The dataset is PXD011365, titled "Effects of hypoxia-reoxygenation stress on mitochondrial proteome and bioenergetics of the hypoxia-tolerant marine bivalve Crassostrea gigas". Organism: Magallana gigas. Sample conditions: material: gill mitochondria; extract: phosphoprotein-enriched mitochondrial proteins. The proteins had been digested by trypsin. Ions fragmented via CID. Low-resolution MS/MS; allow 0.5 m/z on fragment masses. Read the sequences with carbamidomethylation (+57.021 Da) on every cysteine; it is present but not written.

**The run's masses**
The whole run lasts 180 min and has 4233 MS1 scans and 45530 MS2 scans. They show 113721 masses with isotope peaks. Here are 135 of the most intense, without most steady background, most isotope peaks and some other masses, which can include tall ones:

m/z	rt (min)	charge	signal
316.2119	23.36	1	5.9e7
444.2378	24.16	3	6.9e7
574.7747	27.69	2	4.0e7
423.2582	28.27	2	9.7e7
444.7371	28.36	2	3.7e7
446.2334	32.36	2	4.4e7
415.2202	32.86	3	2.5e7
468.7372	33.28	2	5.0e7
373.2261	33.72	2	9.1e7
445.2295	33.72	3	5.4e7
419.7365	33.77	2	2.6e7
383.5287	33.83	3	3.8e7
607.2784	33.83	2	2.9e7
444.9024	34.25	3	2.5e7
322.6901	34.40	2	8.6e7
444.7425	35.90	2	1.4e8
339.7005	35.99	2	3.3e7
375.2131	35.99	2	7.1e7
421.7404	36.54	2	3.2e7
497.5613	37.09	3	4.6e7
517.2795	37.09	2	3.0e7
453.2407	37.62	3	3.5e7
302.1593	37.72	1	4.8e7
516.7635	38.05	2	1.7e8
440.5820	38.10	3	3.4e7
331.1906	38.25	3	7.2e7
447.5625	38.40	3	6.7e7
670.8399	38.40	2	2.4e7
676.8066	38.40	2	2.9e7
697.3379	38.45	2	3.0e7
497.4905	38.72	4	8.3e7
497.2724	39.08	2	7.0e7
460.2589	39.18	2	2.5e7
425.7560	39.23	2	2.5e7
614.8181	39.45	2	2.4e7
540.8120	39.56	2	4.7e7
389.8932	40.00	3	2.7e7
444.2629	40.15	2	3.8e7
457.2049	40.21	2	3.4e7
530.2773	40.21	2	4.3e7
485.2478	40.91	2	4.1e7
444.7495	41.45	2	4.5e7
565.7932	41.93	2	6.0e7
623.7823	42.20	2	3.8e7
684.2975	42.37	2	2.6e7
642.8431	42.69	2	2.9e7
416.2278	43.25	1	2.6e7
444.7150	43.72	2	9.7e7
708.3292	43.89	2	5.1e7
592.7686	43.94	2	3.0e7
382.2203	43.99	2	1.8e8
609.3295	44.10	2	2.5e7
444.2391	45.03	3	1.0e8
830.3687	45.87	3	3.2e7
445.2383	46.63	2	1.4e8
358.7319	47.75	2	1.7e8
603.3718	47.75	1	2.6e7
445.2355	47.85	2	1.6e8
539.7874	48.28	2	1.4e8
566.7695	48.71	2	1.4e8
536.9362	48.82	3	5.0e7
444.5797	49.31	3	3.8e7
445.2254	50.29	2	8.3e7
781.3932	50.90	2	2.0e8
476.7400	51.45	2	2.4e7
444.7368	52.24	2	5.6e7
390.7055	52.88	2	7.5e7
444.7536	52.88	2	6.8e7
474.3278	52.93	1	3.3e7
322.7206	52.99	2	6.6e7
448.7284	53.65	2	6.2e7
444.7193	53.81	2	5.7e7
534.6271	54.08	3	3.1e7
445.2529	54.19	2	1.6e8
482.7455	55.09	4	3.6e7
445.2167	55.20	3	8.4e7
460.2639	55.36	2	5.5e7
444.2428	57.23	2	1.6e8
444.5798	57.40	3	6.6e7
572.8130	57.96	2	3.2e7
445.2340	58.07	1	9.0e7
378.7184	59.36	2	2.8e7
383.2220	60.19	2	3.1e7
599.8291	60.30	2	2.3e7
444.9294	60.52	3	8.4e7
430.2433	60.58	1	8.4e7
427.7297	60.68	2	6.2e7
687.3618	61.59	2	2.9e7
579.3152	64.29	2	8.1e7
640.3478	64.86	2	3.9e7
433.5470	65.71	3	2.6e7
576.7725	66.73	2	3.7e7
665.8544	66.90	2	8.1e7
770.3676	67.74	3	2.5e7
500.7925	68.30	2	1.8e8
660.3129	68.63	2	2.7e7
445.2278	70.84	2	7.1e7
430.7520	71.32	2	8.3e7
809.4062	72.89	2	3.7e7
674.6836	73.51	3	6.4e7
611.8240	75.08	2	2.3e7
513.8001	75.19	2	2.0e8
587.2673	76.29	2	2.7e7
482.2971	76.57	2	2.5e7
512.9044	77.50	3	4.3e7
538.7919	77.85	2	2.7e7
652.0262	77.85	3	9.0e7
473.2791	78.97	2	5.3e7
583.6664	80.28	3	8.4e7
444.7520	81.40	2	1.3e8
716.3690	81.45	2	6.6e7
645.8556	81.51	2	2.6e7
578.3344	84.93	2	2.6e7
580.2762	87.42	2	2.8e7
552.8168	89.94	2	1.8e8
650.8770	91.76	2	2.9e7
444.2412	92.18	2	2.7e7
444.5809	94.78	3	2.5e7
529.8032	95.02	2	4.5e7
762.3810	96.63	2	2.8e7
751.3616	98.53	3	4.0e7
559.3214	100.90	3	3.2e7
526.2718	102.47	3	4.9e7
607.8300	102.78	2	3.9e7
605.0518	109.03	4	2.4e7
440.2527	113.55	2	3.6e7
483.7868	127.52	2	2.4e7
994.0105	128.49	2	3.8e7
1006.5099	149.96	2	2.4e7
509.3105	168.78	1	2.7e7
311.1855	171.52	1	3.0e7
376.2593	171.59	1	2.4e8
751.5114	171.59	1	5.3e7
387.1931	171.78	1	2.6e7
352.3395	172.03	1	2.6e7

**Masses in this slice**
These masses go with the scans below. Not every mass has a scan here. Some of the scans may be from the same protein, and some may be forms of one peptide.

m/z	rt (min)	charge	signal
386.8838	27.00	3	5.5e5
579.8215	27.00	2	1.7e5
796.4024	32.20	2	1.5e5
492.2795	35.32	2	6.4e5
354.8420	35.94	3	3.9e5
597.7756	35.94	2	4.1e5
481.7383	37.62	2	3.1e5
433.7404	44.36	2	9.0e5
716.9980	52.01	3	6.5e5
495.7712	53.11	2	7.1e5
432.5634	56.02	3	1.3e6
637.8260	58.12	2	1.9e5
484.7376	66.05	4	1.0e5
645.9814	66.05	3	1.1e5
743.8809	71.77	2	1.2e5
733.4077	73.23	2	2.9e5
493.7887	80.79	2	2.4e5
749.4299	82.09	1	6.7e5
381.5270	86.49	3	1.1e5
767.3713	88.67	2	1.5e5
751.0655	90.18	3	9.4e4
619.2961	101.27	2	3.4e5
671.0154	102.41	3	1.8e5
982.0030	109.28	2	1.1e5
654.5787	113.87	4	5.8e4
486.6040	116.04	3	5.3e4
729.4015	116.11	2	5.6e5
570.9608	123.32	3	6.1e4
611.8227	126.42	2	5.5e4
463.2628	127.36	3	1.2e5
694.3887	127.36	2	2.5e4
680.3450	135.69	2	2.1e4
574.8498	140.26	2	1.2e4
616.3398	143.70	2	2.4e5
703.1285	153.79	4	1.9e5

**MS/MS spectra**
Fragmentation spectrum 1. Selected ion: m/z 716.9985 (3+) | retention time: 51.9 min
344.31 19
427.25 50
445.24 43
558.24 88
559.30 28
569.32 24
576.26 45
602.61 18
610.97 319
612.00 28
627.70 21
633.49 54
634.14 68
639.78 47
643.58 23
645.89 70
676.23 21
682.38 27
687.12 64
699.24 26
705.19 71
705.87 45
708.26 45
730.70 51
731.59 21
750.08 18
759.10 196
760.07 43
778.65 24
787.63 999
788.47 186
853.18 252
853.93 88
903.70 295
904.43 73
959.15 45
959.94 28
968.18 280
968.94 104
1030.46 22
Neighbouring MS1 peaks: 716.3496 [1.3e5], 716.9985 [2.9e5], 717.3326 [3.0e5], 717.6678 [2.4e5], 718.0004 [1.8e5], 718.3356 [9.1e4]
Peaks accounted for:
643.58,y12^2
687.12,y13^2
759.10,y15^2
787.63,y16^2
853.18,y17^2
903.70,y18^2
968.18,y19^2
344.31,b3
445.24,b4
576.26,b5
427.25,b4-H2O
558.24,b5-H2O
559.30,b5-H2O+i
Candidate sequences:
1) DVETMGGSSQASVEGTTHTVR 0.90
From: Plastin-2 (A0A8W8NS22, Magallana gigas)

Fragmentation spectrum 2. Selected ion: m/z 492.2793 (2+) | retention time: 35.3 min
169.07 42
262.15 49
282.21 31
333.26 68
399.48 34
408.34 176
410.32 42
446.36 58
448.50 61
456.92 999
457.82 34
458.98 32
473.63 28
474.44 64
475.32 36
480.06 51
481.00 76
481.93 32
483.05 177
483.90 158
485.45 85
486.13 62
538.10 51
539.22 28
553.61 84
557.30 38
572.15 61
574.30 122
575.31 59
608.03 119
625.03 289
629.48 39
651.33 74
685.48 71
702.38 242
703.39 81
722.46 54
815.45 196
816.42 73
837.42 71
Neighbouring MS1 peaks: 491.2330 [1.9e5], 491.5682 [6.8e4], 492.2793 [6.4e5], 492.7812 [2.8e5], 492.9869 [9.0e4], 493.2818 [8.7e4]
Peaks accounted for:
262.15,y2
333.26,y3
446.36,y4
574.30,y5
702.38,y6
815.45,y7
408.34,y7^2
456.92,y8^2
169.07,b2
282.21,b3
410.32,b4
651.33,b6
722.46,b7
837.42,b8
557.30,y5-NH3
483.05,precursor-H2O^2
575.31,y5+i
703.39,y6+i
816.42,y7+i
Candidate sequences:
1) APIQQLADK 0.99
From: P-type Cu(+) transporter (CGI_10013657, K1PPD4, Magallana gigas)

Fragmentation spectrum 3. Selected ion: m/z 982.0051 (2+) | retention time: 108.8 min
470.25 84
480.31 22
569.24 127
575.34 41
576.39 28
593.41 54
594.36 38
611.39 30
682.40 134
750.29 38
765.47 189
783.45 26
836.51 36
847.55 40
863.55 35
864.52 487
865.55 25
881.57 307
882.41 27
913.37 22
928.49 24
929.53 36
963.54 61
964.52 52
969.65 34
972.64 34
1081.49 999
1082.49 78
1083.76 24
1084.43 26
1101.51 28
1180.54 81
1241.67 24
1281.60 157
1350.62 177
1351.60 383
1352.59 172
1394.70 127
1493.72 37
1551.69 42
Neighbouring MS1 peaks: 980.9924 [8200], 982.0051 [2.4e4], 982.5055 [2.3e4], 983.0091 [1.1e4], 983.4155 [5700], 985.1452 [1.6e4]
Peaks accounted for: none made
Candidate sequences: not identified

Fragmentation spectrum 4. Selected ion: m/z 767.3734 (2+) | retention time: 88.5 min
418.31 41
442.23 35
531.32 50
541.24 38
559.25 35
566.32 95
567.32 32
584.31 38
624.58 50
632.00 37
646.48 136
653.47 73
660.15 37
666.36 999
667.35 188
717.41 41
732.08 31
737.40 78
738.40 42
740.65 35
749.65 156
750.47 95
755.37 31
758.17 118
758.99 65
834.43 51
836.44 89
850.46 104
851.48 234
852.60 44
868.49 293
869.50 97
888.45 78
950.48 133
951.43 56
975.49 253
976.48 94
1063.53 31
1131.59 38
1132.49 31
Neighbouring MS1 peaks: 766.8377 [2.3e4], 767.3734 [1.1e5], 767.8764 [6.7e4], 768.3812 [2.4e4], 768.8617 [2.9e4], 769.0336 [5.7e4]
Peaks accounted for:
666.36,y5
836.44,y7
950.48,y8
1063.53,y9
653.47,y11^2
584.31,b5
755.37,b7
868.49,b8
566.32,b5-H2O
737.40,b7-H2O
850.46,b8-H2O
851.48,b8-NH3
758.17,precursor-H2O^2
667.35,y5+i
852.60,b8-NH3+i
869.50,b8+i
951.43,y8+i
Candidate sequences:
1) EVQNLNGIPCFDK 0.99
From: 28S ribosomal protein S30, mitochondrial (A0A8W8HMU7, Magallana gigas)

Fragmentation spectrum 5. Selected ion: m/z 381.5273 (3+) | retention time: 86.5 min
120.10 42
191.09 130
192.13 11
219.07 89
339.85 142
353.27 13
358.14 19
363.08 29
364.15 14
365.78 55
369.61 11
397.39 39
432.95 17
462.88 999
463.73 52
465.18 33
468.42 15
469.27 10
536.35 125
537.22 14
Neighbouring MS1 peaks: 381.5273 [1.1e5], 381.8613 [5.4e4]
Peaks accounted for:
339.85,y5^2
397.39,y6^2
462.88,y7^2
536.35,y8^2
219.07,b2
465.18,b4
191.09,a2
120.10,Imm-F
Candidate sequences:
1) AFMDDKLFR 0.99
From: ADP-dependent glucokinase (CGI_10013878, K1PHB0, Magallana gigas)

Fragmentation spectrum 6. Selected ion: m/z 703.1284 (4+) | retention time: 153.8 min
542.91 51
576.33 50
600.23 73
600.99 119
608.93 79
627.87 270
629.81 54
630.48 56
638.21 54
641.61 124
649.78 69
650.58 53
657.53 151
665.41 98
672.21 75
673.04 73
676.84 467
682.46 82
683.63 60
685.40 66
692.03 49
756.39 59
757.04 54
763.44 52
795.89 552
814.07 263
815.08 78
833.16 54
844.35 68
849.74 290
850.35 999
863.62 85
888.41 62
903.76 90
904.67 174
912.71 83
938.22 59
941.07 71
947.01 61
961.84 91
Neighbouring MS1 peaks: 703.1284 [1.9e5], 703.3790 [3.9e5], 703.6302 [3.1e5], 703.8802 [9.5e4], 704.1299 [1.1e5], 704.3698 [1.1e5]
Peaks accounted for:
657.53,y12^2
756.39,y14^2
814.07,y15^2
863.62,y16^2
961.84,y18^2
641.61,y18^3
795.89,y22^3
638.21,b5
888.41,b7
947.01,b17^2
850.35,b23^3
Candidate sequences:
1) VYYPDHLPVVDVVNPGQILFKPGDK 0.99
From: RING-type E3 ubiquitin transferase (CGI_10006635, K1QZS0, Magallana gigas)

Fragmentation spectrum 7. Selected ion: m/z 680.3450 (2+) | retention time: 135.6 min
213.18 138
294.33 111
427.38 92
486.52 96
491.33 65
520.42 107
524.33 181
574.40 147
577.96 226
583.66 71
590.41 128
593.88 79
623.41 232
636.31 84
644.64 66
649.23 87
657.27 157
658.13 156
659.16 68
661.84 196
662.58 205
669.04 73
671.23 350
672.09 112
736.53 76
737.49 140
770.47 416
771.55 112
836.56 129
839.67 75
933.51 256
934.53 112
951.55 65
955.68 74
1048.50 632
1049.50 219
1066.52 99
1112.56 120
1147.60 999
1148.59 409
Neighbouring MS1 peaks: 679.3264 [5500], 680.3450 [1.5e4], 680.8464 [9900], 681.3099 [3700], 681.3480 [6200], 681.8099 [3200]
Peaks accounted for:
524.33,y4
623.41,y5
770.47,y6
933.51,y7
1048.50,y8
1147.60,y9
574.40,y9^2
213.18,b2
427.38,b4
590.41,b5
737.49,b6
836.56,b7
951.55,b8
1066.52,b9
294.33,b3-H2O or y2
671.23,precursor-H2O^2
771.55,y6+i
934.53,y7+i
1049.50,y8+i
1148.59,y9+i
Candidate sequences:
1) VLVDYFVDDFK 0.99
From: Heat shock 70 kDa protein 4L (A0A8W8KS31, Magallana gigas)

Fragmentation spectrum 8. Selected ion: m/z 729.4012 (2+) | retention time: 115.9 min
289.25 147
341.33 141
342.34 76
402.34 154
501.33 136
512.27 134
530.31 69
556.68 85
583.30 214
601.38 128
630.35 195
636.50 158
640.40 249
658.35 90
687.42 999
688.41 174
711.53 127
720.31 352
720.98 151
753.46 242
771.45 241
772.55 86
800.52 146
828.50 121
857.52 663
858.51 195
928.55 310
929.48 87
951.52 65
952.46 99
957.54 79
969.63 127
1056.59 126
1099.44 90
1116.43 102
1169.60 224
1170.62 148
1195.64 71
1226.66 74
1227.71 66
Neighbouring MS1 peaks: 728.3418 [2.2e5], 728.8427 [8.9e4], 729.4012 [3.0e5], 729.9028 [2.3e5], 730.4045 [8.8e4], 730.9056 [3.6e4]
Peaks accounted for:
289.25,y3
402.34,y4
501.33,y5
630.35,y6
687.42,y7
800.52,y8
857.52,y9
928.55,y10
636.50,y13^2
530.31,b5
601.38,b6
658.35,b7
771.45,b8
828.50,b9
957.54,b10
1056.59,b11
1169.60,b12
1226.66,b13
512.27,b5-H2O
583.30,b6-H2O
640.40,b7-H2O
753.46,b8-H2O
720.31,precursor-H2O^2
688.41,y7+i
772.55,b8+i
858.51,y9+i
929.48,y10+i
1227.71,b13+i
Candidate sequences:
1) SVTELAGIGEVLGGR 0.99
From: Barrier-to-autointegration factor-like protein (CGI_10000082, K1PG58, Magallana gigas)

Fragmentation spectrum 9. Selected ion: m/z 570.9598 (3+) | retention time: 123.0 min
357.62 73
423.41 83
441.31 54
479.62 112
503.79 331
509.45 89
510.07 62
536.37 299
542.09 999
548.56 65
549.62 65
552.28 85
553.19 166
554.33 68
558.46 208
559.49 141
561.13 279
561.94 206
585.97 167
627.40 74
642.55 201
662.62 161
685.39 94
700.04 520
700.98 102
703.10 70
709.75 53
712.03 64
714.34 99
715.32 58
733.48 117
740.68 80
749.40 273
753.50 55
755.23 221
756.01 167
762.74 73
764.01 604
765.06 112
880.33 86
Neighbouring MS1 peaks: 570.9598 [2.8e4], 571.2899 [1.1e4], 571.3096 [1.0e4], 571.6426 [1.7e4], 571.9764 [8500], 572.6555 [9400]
Peaks accounted for:
714.34,y5
423.41,y6^2
479.62,y7^2
536.37,y8^2
585.97,y9^2
642.55,y10^2
700.04,y11^2
764.01,y12^2
542.09,y13^3
753.50,b7
715.32,y5+i
Candidate sequences:
1) SPQDLVLLMHCIER 0.99
From: UspA domain-containing protein (CGI_10014683, K1R9K2, Magallana gigas)

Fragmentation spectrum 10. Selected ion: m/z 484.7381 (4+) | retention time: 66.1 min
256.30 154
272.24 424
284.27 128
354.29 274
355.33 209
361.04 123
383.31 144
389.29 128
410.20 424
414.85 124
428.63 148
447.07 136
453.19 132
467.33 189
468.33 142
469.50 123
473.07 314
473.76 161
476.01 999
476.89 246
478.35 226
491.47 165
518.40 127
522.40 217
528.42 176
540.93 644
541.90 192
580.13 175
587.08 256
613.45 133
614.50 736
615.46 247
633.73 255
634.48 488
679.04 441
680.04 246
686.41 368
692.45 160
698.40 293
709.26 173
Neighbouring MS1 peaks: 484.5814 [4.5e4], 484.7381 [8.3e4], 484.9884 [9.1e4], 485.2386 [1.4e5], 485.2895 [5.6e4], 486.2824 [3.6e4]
Peaks accounted for:
540.93,y9^2
614.50,y10^2
410.20,y10^3
679.04,y11^2
354.29,b4
580.13,b6
709.26,b7
428.63,b8^2
478.35,b9^2
Candidate sequences:
1) KGPAPEEFVMTREDAMK 0.90
From: 2-hydroxyacyl-CoA lyase 2 (A0A8W8MXH2, Magallana gigas)

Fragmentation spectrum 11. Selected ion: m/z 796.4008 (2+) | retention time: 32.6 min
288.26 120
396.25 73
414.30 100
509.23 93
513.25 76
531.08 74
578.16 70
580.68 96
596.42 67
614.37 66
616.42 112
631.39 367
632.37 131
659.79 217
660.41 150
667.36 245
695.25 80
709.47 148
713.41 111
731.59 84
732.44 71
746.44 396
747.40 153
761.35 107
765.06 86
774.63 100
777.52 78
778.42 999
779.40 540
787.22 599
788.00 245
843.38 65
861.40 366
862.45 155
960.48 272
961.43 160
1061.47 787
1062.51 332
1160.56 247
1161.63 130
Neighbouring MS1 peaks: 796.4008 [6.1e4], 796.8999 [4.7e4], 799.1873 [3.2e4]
Peaks accounted for:
631.39,y5
746.44,y6
861.40,y7
960.48,y8
1061.47,y9
616.42,y11^2
659.79,y12^2
709.47,y13^2
632.37,b7
843.38,y7-H2O
513.25,b6-H2O
713.41,b8-H2O
414.30,y3-H2O or b5-H2O
1160.56,y10 or b12
787.22,precursor-H2O^2
747.40,y6+i
862.45,y7+i
1062.51,y9+i
Candidate sequences:
1) SSVSAVTVDDAQERK 0.99
From: 28S ribosomal protein S30, mitochondrial (A0A8W8HMU7, Magallana gigas)

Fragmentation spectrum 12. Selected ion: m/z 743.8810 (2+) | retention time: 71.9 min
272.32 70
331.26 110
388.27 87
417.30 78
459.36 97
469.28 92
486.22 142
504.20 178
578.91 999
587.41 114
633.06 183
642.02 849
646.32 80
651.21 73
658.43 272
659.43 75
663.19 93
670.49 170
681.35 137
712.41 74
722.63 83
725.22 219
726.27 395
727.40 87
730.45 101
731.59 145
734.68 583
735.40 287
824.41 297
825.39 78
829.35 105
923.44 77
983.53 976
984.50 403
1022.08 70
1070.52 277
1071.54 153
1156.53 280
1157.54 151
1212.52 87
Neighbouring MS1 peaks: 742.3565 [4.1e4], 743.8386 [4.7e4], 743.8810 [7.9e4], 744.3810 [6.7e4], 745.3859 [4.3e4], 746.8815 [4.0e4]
Peaks accounted for:
388.27,y3
459.36,y4
587.41,y5
658.43,y6
983.53,y9
1070.52,y10
642.02,y12^2
670.49,y13^2
417.30,b4
504.20,b5
730.45,b7
829.35,b8
1212.52,b12
633.06,y12-H2O^2
486.22,b5-H2O
712.41,b7-H2O
734.68,precursor-H2O^2
659.43,y6+i
984.50,y9+i
1071.54,y10+i
Candidate sequences:
1) FGPDSPEVAQAIQK 0.99
From: Ectonucleotide pyrophosphatase/phosphodiesterase family member 5 (A0A8W8J491, Magallana gigas)

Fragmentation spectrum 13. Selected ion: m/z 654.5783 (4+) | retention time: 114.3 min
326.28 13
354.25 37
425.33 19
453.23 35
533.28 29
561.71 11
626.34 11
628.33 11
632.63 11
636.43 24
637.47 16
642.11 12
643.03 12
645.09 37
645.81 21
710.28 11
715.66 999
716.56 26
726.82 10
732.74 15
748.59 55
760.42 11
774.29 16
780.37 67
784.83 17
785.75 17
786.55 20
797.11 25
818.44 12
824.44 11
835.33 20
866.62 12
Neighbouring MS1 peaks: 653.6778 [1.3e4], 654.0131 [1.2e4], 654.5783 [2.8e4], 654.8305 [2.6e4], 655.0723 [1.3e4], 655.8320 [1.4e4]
Peaks accounted for:
533.28,y4
645.81,y11^2
835.33,b15^2
Candidate sequences:
1) YLPLSSSGEDLYKN[Deamidated]TQDGILLCK 0.60
2) anything else 0.40
From: Plastin-2 (A0A8W8NS22, Magallana gigas), if the peptide is right

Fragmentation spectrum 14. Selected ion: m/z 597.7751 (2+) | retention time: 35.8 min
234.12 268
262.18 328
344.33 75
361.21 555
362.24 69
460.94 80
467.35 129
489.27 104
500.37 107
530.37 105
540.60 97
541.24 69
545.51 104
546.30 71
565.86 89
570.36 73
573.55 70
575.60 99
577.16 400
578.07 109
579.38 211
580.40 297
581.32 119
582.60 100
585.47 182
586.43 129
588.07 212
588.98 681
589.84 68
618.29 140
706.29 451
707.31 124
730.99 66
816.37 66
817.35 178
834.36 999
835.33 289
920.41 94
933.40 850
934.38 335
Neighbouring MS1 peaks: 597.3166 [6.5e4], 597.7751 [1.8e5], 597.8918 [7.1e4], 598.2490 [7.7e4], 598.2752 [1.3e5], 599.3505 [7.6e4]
Peaks accounted for:
577.16,y5
706.29,y6
834.36,y7
933.40,y8
467.35,y8^2
541.24,y9^2
262.18,b2
361.21,b3
489.27,b4
618.29,b5
816.37,y7-H2O
817.35,y7-NH3
344.33,b3-NH3
234.12,a2
588.98,precursor-H2O^2
362.24,b3+i
578.07,y5+i
707.31,y6+i
835.33,y7+i
934.38,y8+i
Candidate sequences:
1) NFVQEPM[Oxidation]GEK 0.99
From: Barrier-to-autointegration factor-like protein (CGI_10000082, K1PG58, Magallana gigas)

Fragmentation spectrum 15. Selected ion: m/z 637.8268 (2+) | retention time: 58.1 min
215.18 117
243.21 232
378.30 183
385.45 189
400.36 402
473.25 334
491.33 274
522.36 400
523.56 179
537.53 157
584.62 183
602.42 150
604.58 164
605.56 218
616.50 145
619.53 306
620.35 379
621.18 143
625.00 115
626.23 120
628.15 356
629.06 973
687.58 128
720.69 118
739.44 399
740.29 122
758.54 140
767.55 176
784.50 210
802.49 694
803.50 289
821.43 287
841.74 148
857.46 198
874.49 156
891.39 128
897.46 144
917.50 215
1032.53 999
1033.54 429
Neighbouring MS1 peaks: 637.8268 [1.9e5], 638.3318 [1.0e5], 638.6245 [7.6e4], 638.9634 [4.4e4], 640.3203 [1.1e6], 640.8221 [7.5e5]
Peaks accounted for:
378.30,y4
491.33,y5
802.49,y8
917.50,y9
1032.53,y10
243.21,b2
473.25,b4
897.46,b8
215.18,a2
784.50,b7 or y8-H2O
629.06,precursor-H2O^2
803.50,y8+i
1033.54,y10+i
Candidate sequences:
1) IEDDPTIISGSK 0.99
From: alpha-1,2-Mannosidase (CGI_10009384, K1QWY2, Magallana gigas)

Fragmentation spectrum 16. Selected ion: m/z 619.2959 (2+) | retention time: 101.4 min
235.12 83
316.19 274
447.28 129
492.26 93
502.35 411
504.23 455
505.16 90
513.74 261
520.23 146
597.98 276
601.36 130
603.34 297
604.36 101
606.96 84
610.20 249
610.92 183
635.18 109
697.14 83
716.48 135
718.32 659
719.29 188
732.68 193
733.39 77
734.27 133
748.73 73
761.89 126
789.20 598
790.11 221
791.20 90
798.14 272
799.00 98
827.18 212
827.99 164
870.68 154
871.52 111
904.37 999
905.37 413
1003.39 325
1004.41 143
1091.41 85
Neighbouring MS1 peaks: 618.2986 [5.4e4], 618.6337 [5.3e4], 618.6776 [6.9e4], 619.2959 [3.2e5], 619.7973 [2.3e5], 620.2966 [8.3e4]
Peaks accounted for:
447.28,y4
504.23,y5
603.34,y6
718.32,y7
904.37,y8
1003.39,y9
502.35,y9^2
235.12,b2
520.23,b4
635.18,b5
734.27,b6
1091.41,b10
316.19,b3-H2O
492.26,a4
610.20,precursor-H2O^2
505.16,y5+i
604.36,y6+i
719.29,y7+i
905.37,y8+i
1004.41,y9+i
Candidate sequences:
1) FSVWDVGGQDK 0.99
From: ADP-ribosylation factor 6 (A0A8W8N4J2, Magallana gigas)

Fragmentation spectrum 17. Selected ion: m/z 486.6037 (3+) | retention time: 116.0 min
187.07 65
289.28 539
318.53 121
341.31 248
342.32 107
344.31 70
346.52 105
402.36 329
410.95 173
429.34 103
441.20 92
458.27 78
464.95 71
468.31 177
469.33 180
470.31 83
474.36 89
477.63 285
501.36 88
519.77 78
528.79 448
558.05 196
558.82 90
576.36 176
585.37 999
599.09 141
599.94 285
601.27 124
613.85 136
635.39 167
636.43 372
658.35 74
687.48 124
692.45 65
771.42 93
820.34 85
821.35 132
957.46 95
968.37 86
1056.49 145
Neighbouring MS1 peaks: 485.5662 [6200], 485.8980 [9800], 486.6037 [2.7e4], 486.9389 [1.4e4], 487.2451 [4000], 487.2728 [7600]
Same neutral mass as scan 8, at another charge and at about the same time. Recurring here: scan 8's b8, b10, b11, y3, y4, y5, y7 and y13^2.
Peaks accounted for:
289.28,y3
402.36,y4
501.36,y5
687.48,y7
344.31,y7^2
429.34,y9^2
464.95,y10^2
636.43,y13^2
187.07,b2
601.27,b6
658.35,b7
771.42,b8
957.46,b10
1056.49,b11
528.79,b11^2
585.37,b12^2
613.85,b13^2
519.77,b11-H2O^2
576.36,b12-H2O^2
Candidate sequences:
1) SVTELAGIGEVLGGR 0.99
From: Barrier-to-autointegration factor-like protein (CGI_10000082, K1PG58, Magallana gigas)

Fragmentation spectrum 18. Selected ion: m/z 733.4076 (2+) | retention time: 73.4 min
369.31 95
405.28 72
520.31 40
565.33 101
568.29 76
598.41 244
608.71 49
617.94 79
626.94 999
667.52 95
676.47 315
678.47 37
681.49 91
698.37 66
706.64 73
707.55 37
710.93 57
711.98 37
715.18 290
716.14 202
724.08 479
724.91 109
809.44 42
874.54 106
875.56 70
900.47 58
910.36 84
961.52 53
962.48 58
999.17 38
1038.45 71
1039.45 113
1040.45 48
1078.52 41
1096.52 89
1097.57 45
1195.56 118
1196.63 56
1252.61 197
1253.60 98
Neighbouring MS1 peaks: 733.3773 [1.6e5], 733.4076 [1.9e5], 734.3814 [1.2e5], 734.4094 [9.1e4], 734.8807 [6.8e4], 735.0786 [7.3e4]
Peaks accounted for:
369.31,y3
565.33,y5
678.47,y6
874.54,y8
961.52,y9
900.47,b9
1096.52,b11
1078.52,b11-H2O
724.08,precursor-H2O^2
875.56,y8+i
1097.57,b11+i
Candidate sequences:
1) VDTSTSPVLPVPPR via the M+1 peak 0.80
2) anything else 0.20
From: RING-type E3 ubiquitin transferase (CGI_10006635, K1QZS0, Magallana gigas), if the peptide is right

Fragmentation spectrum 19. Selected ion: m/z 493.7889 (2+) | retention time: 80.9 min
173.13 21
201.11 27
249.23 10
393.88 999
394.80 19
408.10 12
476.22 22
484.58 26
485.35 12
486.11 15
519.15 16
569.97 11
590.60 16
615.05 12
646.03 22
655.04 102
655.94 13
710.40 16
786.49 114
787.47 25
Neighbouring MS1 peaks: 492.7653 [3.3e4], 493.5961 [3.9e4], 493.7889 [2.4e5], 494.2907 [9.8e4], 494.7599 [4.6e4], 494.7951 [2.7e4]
Peaks accounted for:
786.49,y7
393.88,y7^2
201.11,b2
173.13,a2
484.58,precursor-H2O^2
787.47,y7+i
Candidate sequences:
1) SLPGLIQMK 0.80
2) anything else 0.20
From: RING-type E3 ubiquitin transferase (CGI_10006635, K1QZS0, Magallana gigas), if the peptide is right

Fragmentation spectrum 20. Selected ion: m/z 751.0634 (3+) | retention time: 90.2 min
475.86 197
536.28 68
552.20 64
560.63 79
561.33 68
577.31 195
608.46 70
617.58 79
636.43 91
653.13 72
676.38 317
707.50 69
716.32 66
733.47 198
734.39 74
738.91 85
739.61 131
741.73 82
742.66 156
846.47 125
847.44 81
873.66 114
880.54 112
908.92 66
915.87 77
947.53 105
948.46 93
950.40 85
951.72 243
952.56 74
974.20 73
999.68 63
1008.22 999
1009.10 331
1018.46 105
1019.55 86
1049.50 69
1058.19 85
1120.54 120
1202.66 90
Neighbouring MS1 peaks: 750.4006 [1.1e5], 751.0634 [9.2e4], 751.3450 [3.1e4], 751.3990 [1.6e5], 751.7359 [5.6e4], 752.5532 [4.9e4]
Peaks accounted for:
846.47,y8
947.53,y9
1018.46,y10
1202.66,y12
880.54,y18^2
915.87,y19^2
951.72,y20^2
1008.22,y21^2
950.40,b10
475.86,b10^2
1049.50,b11
1120.54,b12
617.58,b13^2
653.13,b14^2
974.20,b20^2
561.33,b6-H2O
847.44,y8+i
1019.55,y10+i
Candidate sequences:
1) HVIAASEGNAVAIATGYHLATGK 0.99
From: 2-hydroxyacyl-CoA lyase 2 (A0A8W8MXH2, Magallana gigas)

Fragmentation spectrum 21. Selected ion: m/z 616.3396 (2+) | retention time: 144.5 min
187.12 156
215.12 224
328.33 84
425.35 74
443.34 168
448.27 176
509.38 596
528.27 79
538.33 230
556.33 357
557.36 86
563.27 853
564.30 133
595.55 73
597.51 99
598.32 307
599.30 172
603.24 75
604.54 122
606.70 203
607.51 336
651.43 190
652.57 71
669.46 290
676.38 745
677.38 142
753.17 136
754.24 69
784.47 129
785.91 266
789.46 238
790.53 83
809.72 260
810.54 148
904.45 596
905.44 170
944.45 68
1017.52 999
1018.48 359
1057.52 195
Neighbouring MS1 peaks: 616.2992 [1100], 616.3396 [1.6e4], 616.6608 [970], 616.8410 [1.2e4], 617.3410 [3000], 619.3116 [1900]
Peaks accounted for:
448.27,y3
563.27,y4
676.38,y5
789.46,y6
904.45,y7
1017.52,y8
509.38,y8^2
215.12,b2
328.33,b3
443.34,b4
556.33,b5
669.46,b6
784.47,b7
944.45,b8
1057.52,b9
425.35,b4-H2O
538.33,b5-H2O
651.43,b6-H2O
187.12,a2
528.27,a5
607.51,precursor-H2O^2
557.36,b5+i
564.30,y4+i
652.57,b6-H2O+i
677.38,y5+i
790.53,y6+i
905.44,y7+i
1018.48,y8+i
Candidate sequences:
1) TIIDLIDCIR 0.99
From: Plastin-2 (A0A8W8NS22, Magallana gigas)

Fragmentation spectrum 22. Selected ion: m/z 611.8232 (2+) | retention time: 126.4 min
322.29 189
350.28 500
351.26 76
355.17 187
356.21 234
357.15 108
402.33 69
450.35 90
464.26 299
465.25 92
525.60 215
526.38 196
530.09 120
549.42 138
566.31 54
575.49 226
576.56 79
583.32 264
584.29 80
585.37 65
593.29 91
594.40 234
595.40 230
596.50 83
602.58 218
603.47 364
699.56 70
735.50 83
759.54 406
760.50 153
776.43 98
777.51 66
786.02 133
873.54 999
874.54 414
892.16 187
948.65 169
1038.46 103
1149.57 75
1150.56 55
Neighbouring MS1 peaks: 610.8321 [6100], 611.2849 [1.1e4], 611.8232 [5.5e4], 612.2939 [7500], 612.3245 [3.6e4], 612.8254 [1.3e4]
Peaks accounted for:
402.33,y3
759.54,y6
873.54,y7
350.28,b2
464.26,b3
593.29,b4-H2O
322.29,a2
583.32,a4
594.40,b4-NH3 or y5-H2O
351.26,b2+i
465.25,b3+i
760.50,y6+i
874.54,y7+i
Candidate sequences:
1) YWNFPLLNR 0.95
From: 28S ribosomal protein S30, mitochondrial (A0A8W8HMU7, Magallana gigas)

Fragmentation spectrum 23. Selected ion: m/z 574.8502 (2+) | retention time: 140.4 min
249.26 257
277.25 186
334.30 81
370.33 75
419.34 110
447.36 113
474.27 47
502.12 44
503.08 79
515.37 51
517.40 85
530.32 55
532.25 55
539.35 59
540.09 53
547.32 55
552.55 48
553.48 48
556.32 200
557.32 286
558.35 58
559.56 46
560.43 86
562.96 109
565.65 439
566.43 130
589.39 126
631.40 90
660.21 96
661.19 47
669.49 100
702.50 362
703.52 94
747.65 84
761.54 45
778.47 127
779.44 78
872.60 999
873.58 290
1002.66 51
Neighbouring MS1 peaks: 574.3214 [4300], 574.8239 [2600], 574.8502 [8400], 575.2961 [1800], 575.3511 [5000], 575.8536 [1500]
Peaks accounted for:
474.27,y4
589.39,y5
702.50,y6
872.60,y8
277.25,b2
334.30,b3
447.36,b4
560.43,b5
1002.66,b9
249.26,a2
419.34,a4
565.65,precursor-H2O^2
703.52,y6+i
873.58,y8+i
Candidate sequences:
1) YLGLLDTLIK 0.99
From: A-kinase anchor protein 13 (CGI_10007280, K1QTJ8, Magallana gigas)

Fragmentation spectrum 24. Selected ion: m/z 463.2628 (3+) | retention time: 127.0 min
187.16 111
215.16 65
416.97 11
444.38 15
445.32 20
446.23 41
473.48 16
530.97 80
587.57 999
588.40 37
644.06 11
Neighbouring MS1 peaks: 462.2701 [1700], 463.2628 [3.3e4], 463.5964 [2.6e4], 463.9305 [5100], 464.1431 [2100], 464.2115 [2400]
Peaks accounted for:
444.38,y3
530.97,y8^2
587.57,y9^2
215.16,b2
187.16,a2
Candidate sequences:
1) TIIDLIDCIRR 0.99
From: Plastin-2 (A0A8W8NS22, Magallana gigas)

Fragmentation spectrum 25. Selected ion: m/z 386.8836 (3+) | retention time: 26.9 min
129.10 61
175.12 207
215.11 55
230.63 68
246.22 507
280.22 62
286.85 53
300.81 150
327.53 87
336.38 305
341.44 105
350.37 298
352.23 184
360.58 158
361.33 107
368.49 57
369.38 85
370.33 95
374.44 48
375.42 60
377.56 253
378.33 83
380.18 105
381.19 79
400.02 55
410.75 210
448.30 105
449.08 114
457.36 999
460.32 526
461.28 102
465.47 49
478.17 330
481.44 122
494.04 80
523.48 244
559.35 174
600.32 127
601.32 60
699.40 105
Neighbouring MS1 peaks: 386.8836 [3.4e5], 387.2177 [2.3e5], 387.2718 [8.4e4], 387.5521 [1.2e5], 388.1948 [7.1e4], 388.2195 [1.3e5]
Peaks accounted for:
246.22,y2
361.33,y3
460.32,y4
230.63,y4^2
559.35,y5
280.22,y5^2
523.48,y9^2
600.32,b5
300.81,b5^2
699.40,b6
350.37,b6^2
400.02,b7^2
457.36,b8^2
129.10,y1-H2O
341.44,b6-H2O^2
448.30,b8-H2O^2
461.28,y4+i
601.32,b5+i
Candidate sequences:
1) IKNDEVVDVK 0.99
From: 28S ribosomal protein S30, mitochondrial (A0A8W8HMU7, Magallana gigas)

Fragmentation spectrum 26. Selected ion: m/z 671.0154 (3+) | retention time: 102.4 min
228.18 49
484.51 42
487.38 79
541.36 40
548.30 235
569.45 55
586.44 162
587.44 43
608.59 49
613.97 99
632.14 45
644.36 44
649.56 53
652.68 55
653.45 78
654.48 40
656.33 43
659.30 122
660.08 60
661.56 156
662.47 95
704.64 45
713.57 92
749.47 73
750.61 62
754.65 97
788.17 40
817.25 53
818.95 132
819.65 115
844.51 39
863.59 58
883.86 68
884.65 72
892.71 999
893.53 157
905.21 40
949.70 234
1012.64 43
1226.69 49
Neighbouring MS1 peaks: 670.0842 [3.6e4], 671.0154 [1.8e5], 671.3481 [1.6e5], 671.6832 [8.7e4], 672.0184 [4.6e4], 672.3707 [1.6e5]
Peaks accounted for:
487.38,y5
586.44,y6
749.47,y7
863.59,y8
754.65,y13^2
818.95,y14^2
892.71,y15^2
949.70,y16^2
228.18,b2
713.57,b11^2
587.44,y6+i
Candidate sequences:
1) INFEKLENCNYVVALGK 0.99
From: Plastin-2 (A0A8W8NS22, Magallana gigas)

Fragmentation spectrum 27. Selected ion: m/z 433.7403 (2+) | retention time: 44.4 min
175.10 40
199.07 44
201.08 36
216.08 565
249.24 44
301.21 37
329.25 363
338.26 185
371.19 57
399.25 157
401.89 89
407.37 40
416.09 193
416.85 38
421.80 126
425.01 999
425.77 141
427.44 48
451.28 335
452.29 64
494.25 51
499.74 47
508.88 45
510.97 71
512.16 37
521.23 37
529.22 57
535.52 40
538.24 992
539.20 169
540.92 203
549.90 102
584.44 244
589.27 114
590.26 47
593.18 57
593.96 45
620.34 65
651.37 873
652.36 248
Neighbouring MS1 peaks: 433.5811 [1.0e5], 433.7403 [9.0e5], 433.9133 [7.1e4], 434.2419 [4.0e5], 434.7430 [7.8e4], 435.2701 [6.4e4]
Peaks accounted for:
175.10,y1
338.26,y2
451.28,y3
538.24,y4
651.37,y5
216.08,b2
329.25,b3
416.09,b4
529.22,b5
521.23,y4-NH3
199.07,b2-NH3
399.25,b4-NH3
301.21,a3
425.01,precursor-H2O^2
452.29,y3+i
539.20,y4+i
652.36,y5+i
Candidate sequences:
1) TNLSIYR 0.99
From: Plastin-2 (A0A8W8NS22, Magallana gigas)

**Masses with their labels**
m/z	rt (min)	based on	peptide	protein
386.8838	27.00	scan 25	IKNDEVVDVK	28S ribosomal protein S30, mitochondrial (A0A8W8HMU7)
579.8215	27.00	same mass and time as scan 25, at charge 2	IKNDEVVDVK	28S ribosomal protein S30, mitochondrial (A0A8W8HMU7)
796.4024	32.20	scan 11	SSVSAVTVDDAQERK	28S ribosomal protein S30, mitochondrial (A0A8W8HMU7)
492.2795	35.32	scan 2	APIQQLADK	P-type Cu(+) transporter (K1PPD4)
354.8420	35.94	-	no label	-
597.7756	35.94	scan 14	NFVQEPM[Oxidation]GEK	Barrier-to-autointegration factor-like protein (K1PG58)
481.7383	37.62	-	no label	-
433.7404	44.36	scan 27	TNLSIYR	Plastin-2 (A0A8W8NS22)
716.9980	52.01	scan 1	DVETMGGSSQASVEGTTHTVR	Plastin-2 (A0A8W8NS22)
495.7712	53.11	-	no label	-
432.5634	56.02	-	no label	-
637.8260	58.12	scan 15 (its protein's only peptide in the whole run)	IEDDPTIISGSK	alpha-1,2-Mannosidase (K1QWY2) (rests on one peptide)
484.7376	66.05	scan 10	KGPAPEEFVMTREDAMK	2-hydroxyacyl-CoA lyase 2 (A0A8W8MXH2)
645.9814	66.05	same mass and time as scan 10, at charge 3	KGPAPEEFVMTREDAMK	2-hydroxyacyl-CoA lyase 2 (A0A8W8MXH2)
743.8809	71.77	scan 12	FGPDSPEVAQAIQK	Ectonucleotide pyrophosphatase/phosphodiesterase family member 5 (A0A8W8J491)
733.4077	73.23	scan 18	VDTSTSPVLPVPPR via the M+1 peak (uncertain)	RING-type E3 ubiquitin transferase (K1QZS0), if the peptide is right
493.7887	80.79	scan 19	SLPGLIQMK (uncertain)	RING-type E3 ubiquitin transferase (K1QZS0), if the peptide is right
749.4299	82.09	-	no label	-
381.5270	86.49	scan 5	AFMDDKLFR	ADP-dependent glucokinase (K1PHB0)
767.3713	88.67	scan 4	EVQNLNGIPCFDK	28S ribosomal protein S30, mitochondrial (A0A8W8HMU7)
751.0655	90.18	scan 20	HVIAASEGNAVAIATGYHLATGK	2-hydroxyacyl-CoA lyase 2 (A0A8W8MXH2)
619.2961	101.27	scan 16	FSVWDVGGQDK	ADP-ribosylation factor 6 (A0A8W8N4J2)
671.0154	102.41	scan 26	INFEKLENCNYVVALGK	Plastin-2 (A0A8W8NS22)
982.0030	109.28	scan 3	no label	-
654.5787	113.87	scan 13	YLPLSSSGEDLYKN[Deamidated]TQDGILLCK (uncertain)	Plastin-2 (A0A8W8NS22), if the peptide is right
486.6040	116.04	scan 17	SVTELAGIGEVLGGR	Barrier-to-autointegration factor-like protein (K1PG58)
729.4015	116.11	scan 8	SVTELAGIGEVLGGR	Barrier-to-autointegration factor-like protein (K1PG58)
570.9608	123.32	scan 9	SPQDLVLLMHCIER	UspA domain-containing protein (K1R9K2)
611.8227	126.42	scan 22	YWNFPLLNR	28S ribosomal protein S30, mitochondrial (A0A8W8HMU7)
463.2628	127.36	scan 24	TIIDLIDCIRR	Plastin-2 (A0A8W8NS22)
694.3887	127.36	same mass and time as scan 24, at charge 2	TIIDLIDCIRR	Plastin-2 (A0A8W8NS22)
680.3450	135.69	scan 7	VLVDYFVDDFK	Heat shock 70 kDa protein 4L (A0A8W8KS31)
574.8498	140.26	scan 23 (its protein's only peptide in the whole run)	YLGLLDTLIK	A-kinase anchor protein 13 (K1QTJ8) (rests on one peptide)
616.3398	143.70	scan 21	TIIDLIDCIR	Plastin-2 (A0A8W8NS22)
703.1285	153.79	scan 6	VYYPDHLPVVDVVNPGQILFKPGDK	RING-type E3 ubiquitin transferase (K1QZS0)

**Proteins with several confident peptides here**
- Scans 1, 21, 24, 26 and 27: 5 peptides of Plastin-2 (A0A8W8NS22, Magallana gigas). These scans cover residues 100-120, 184-190, 445-461 and 544-554 of its 625 residues. Scan 13 may belong here too.
- Scans 4, 11, 22 and 25: 4 peptides of 28S ribosomal protein S30, mitochondrial (A0A8W8HMU7, Magallana gigas). These scans cover residues 24-38, 97-105 and 123-145 of its 543 residues.
- Scans 8, 14 and 17: 2 peptides of Barrier-to-autointegration factor-like protein (CGI_10000082, K1PG58, Magallana gigas). These scans cover residues 10-34 of its 90 residues.
- Scans 10 and 20: 2 peptides of 2-hydroxyacyl-CoA lyase 2 (A0A8W8MXH2, Magallana gigas). These scans cover residues 122-144 and 255-271 of its 459 residues.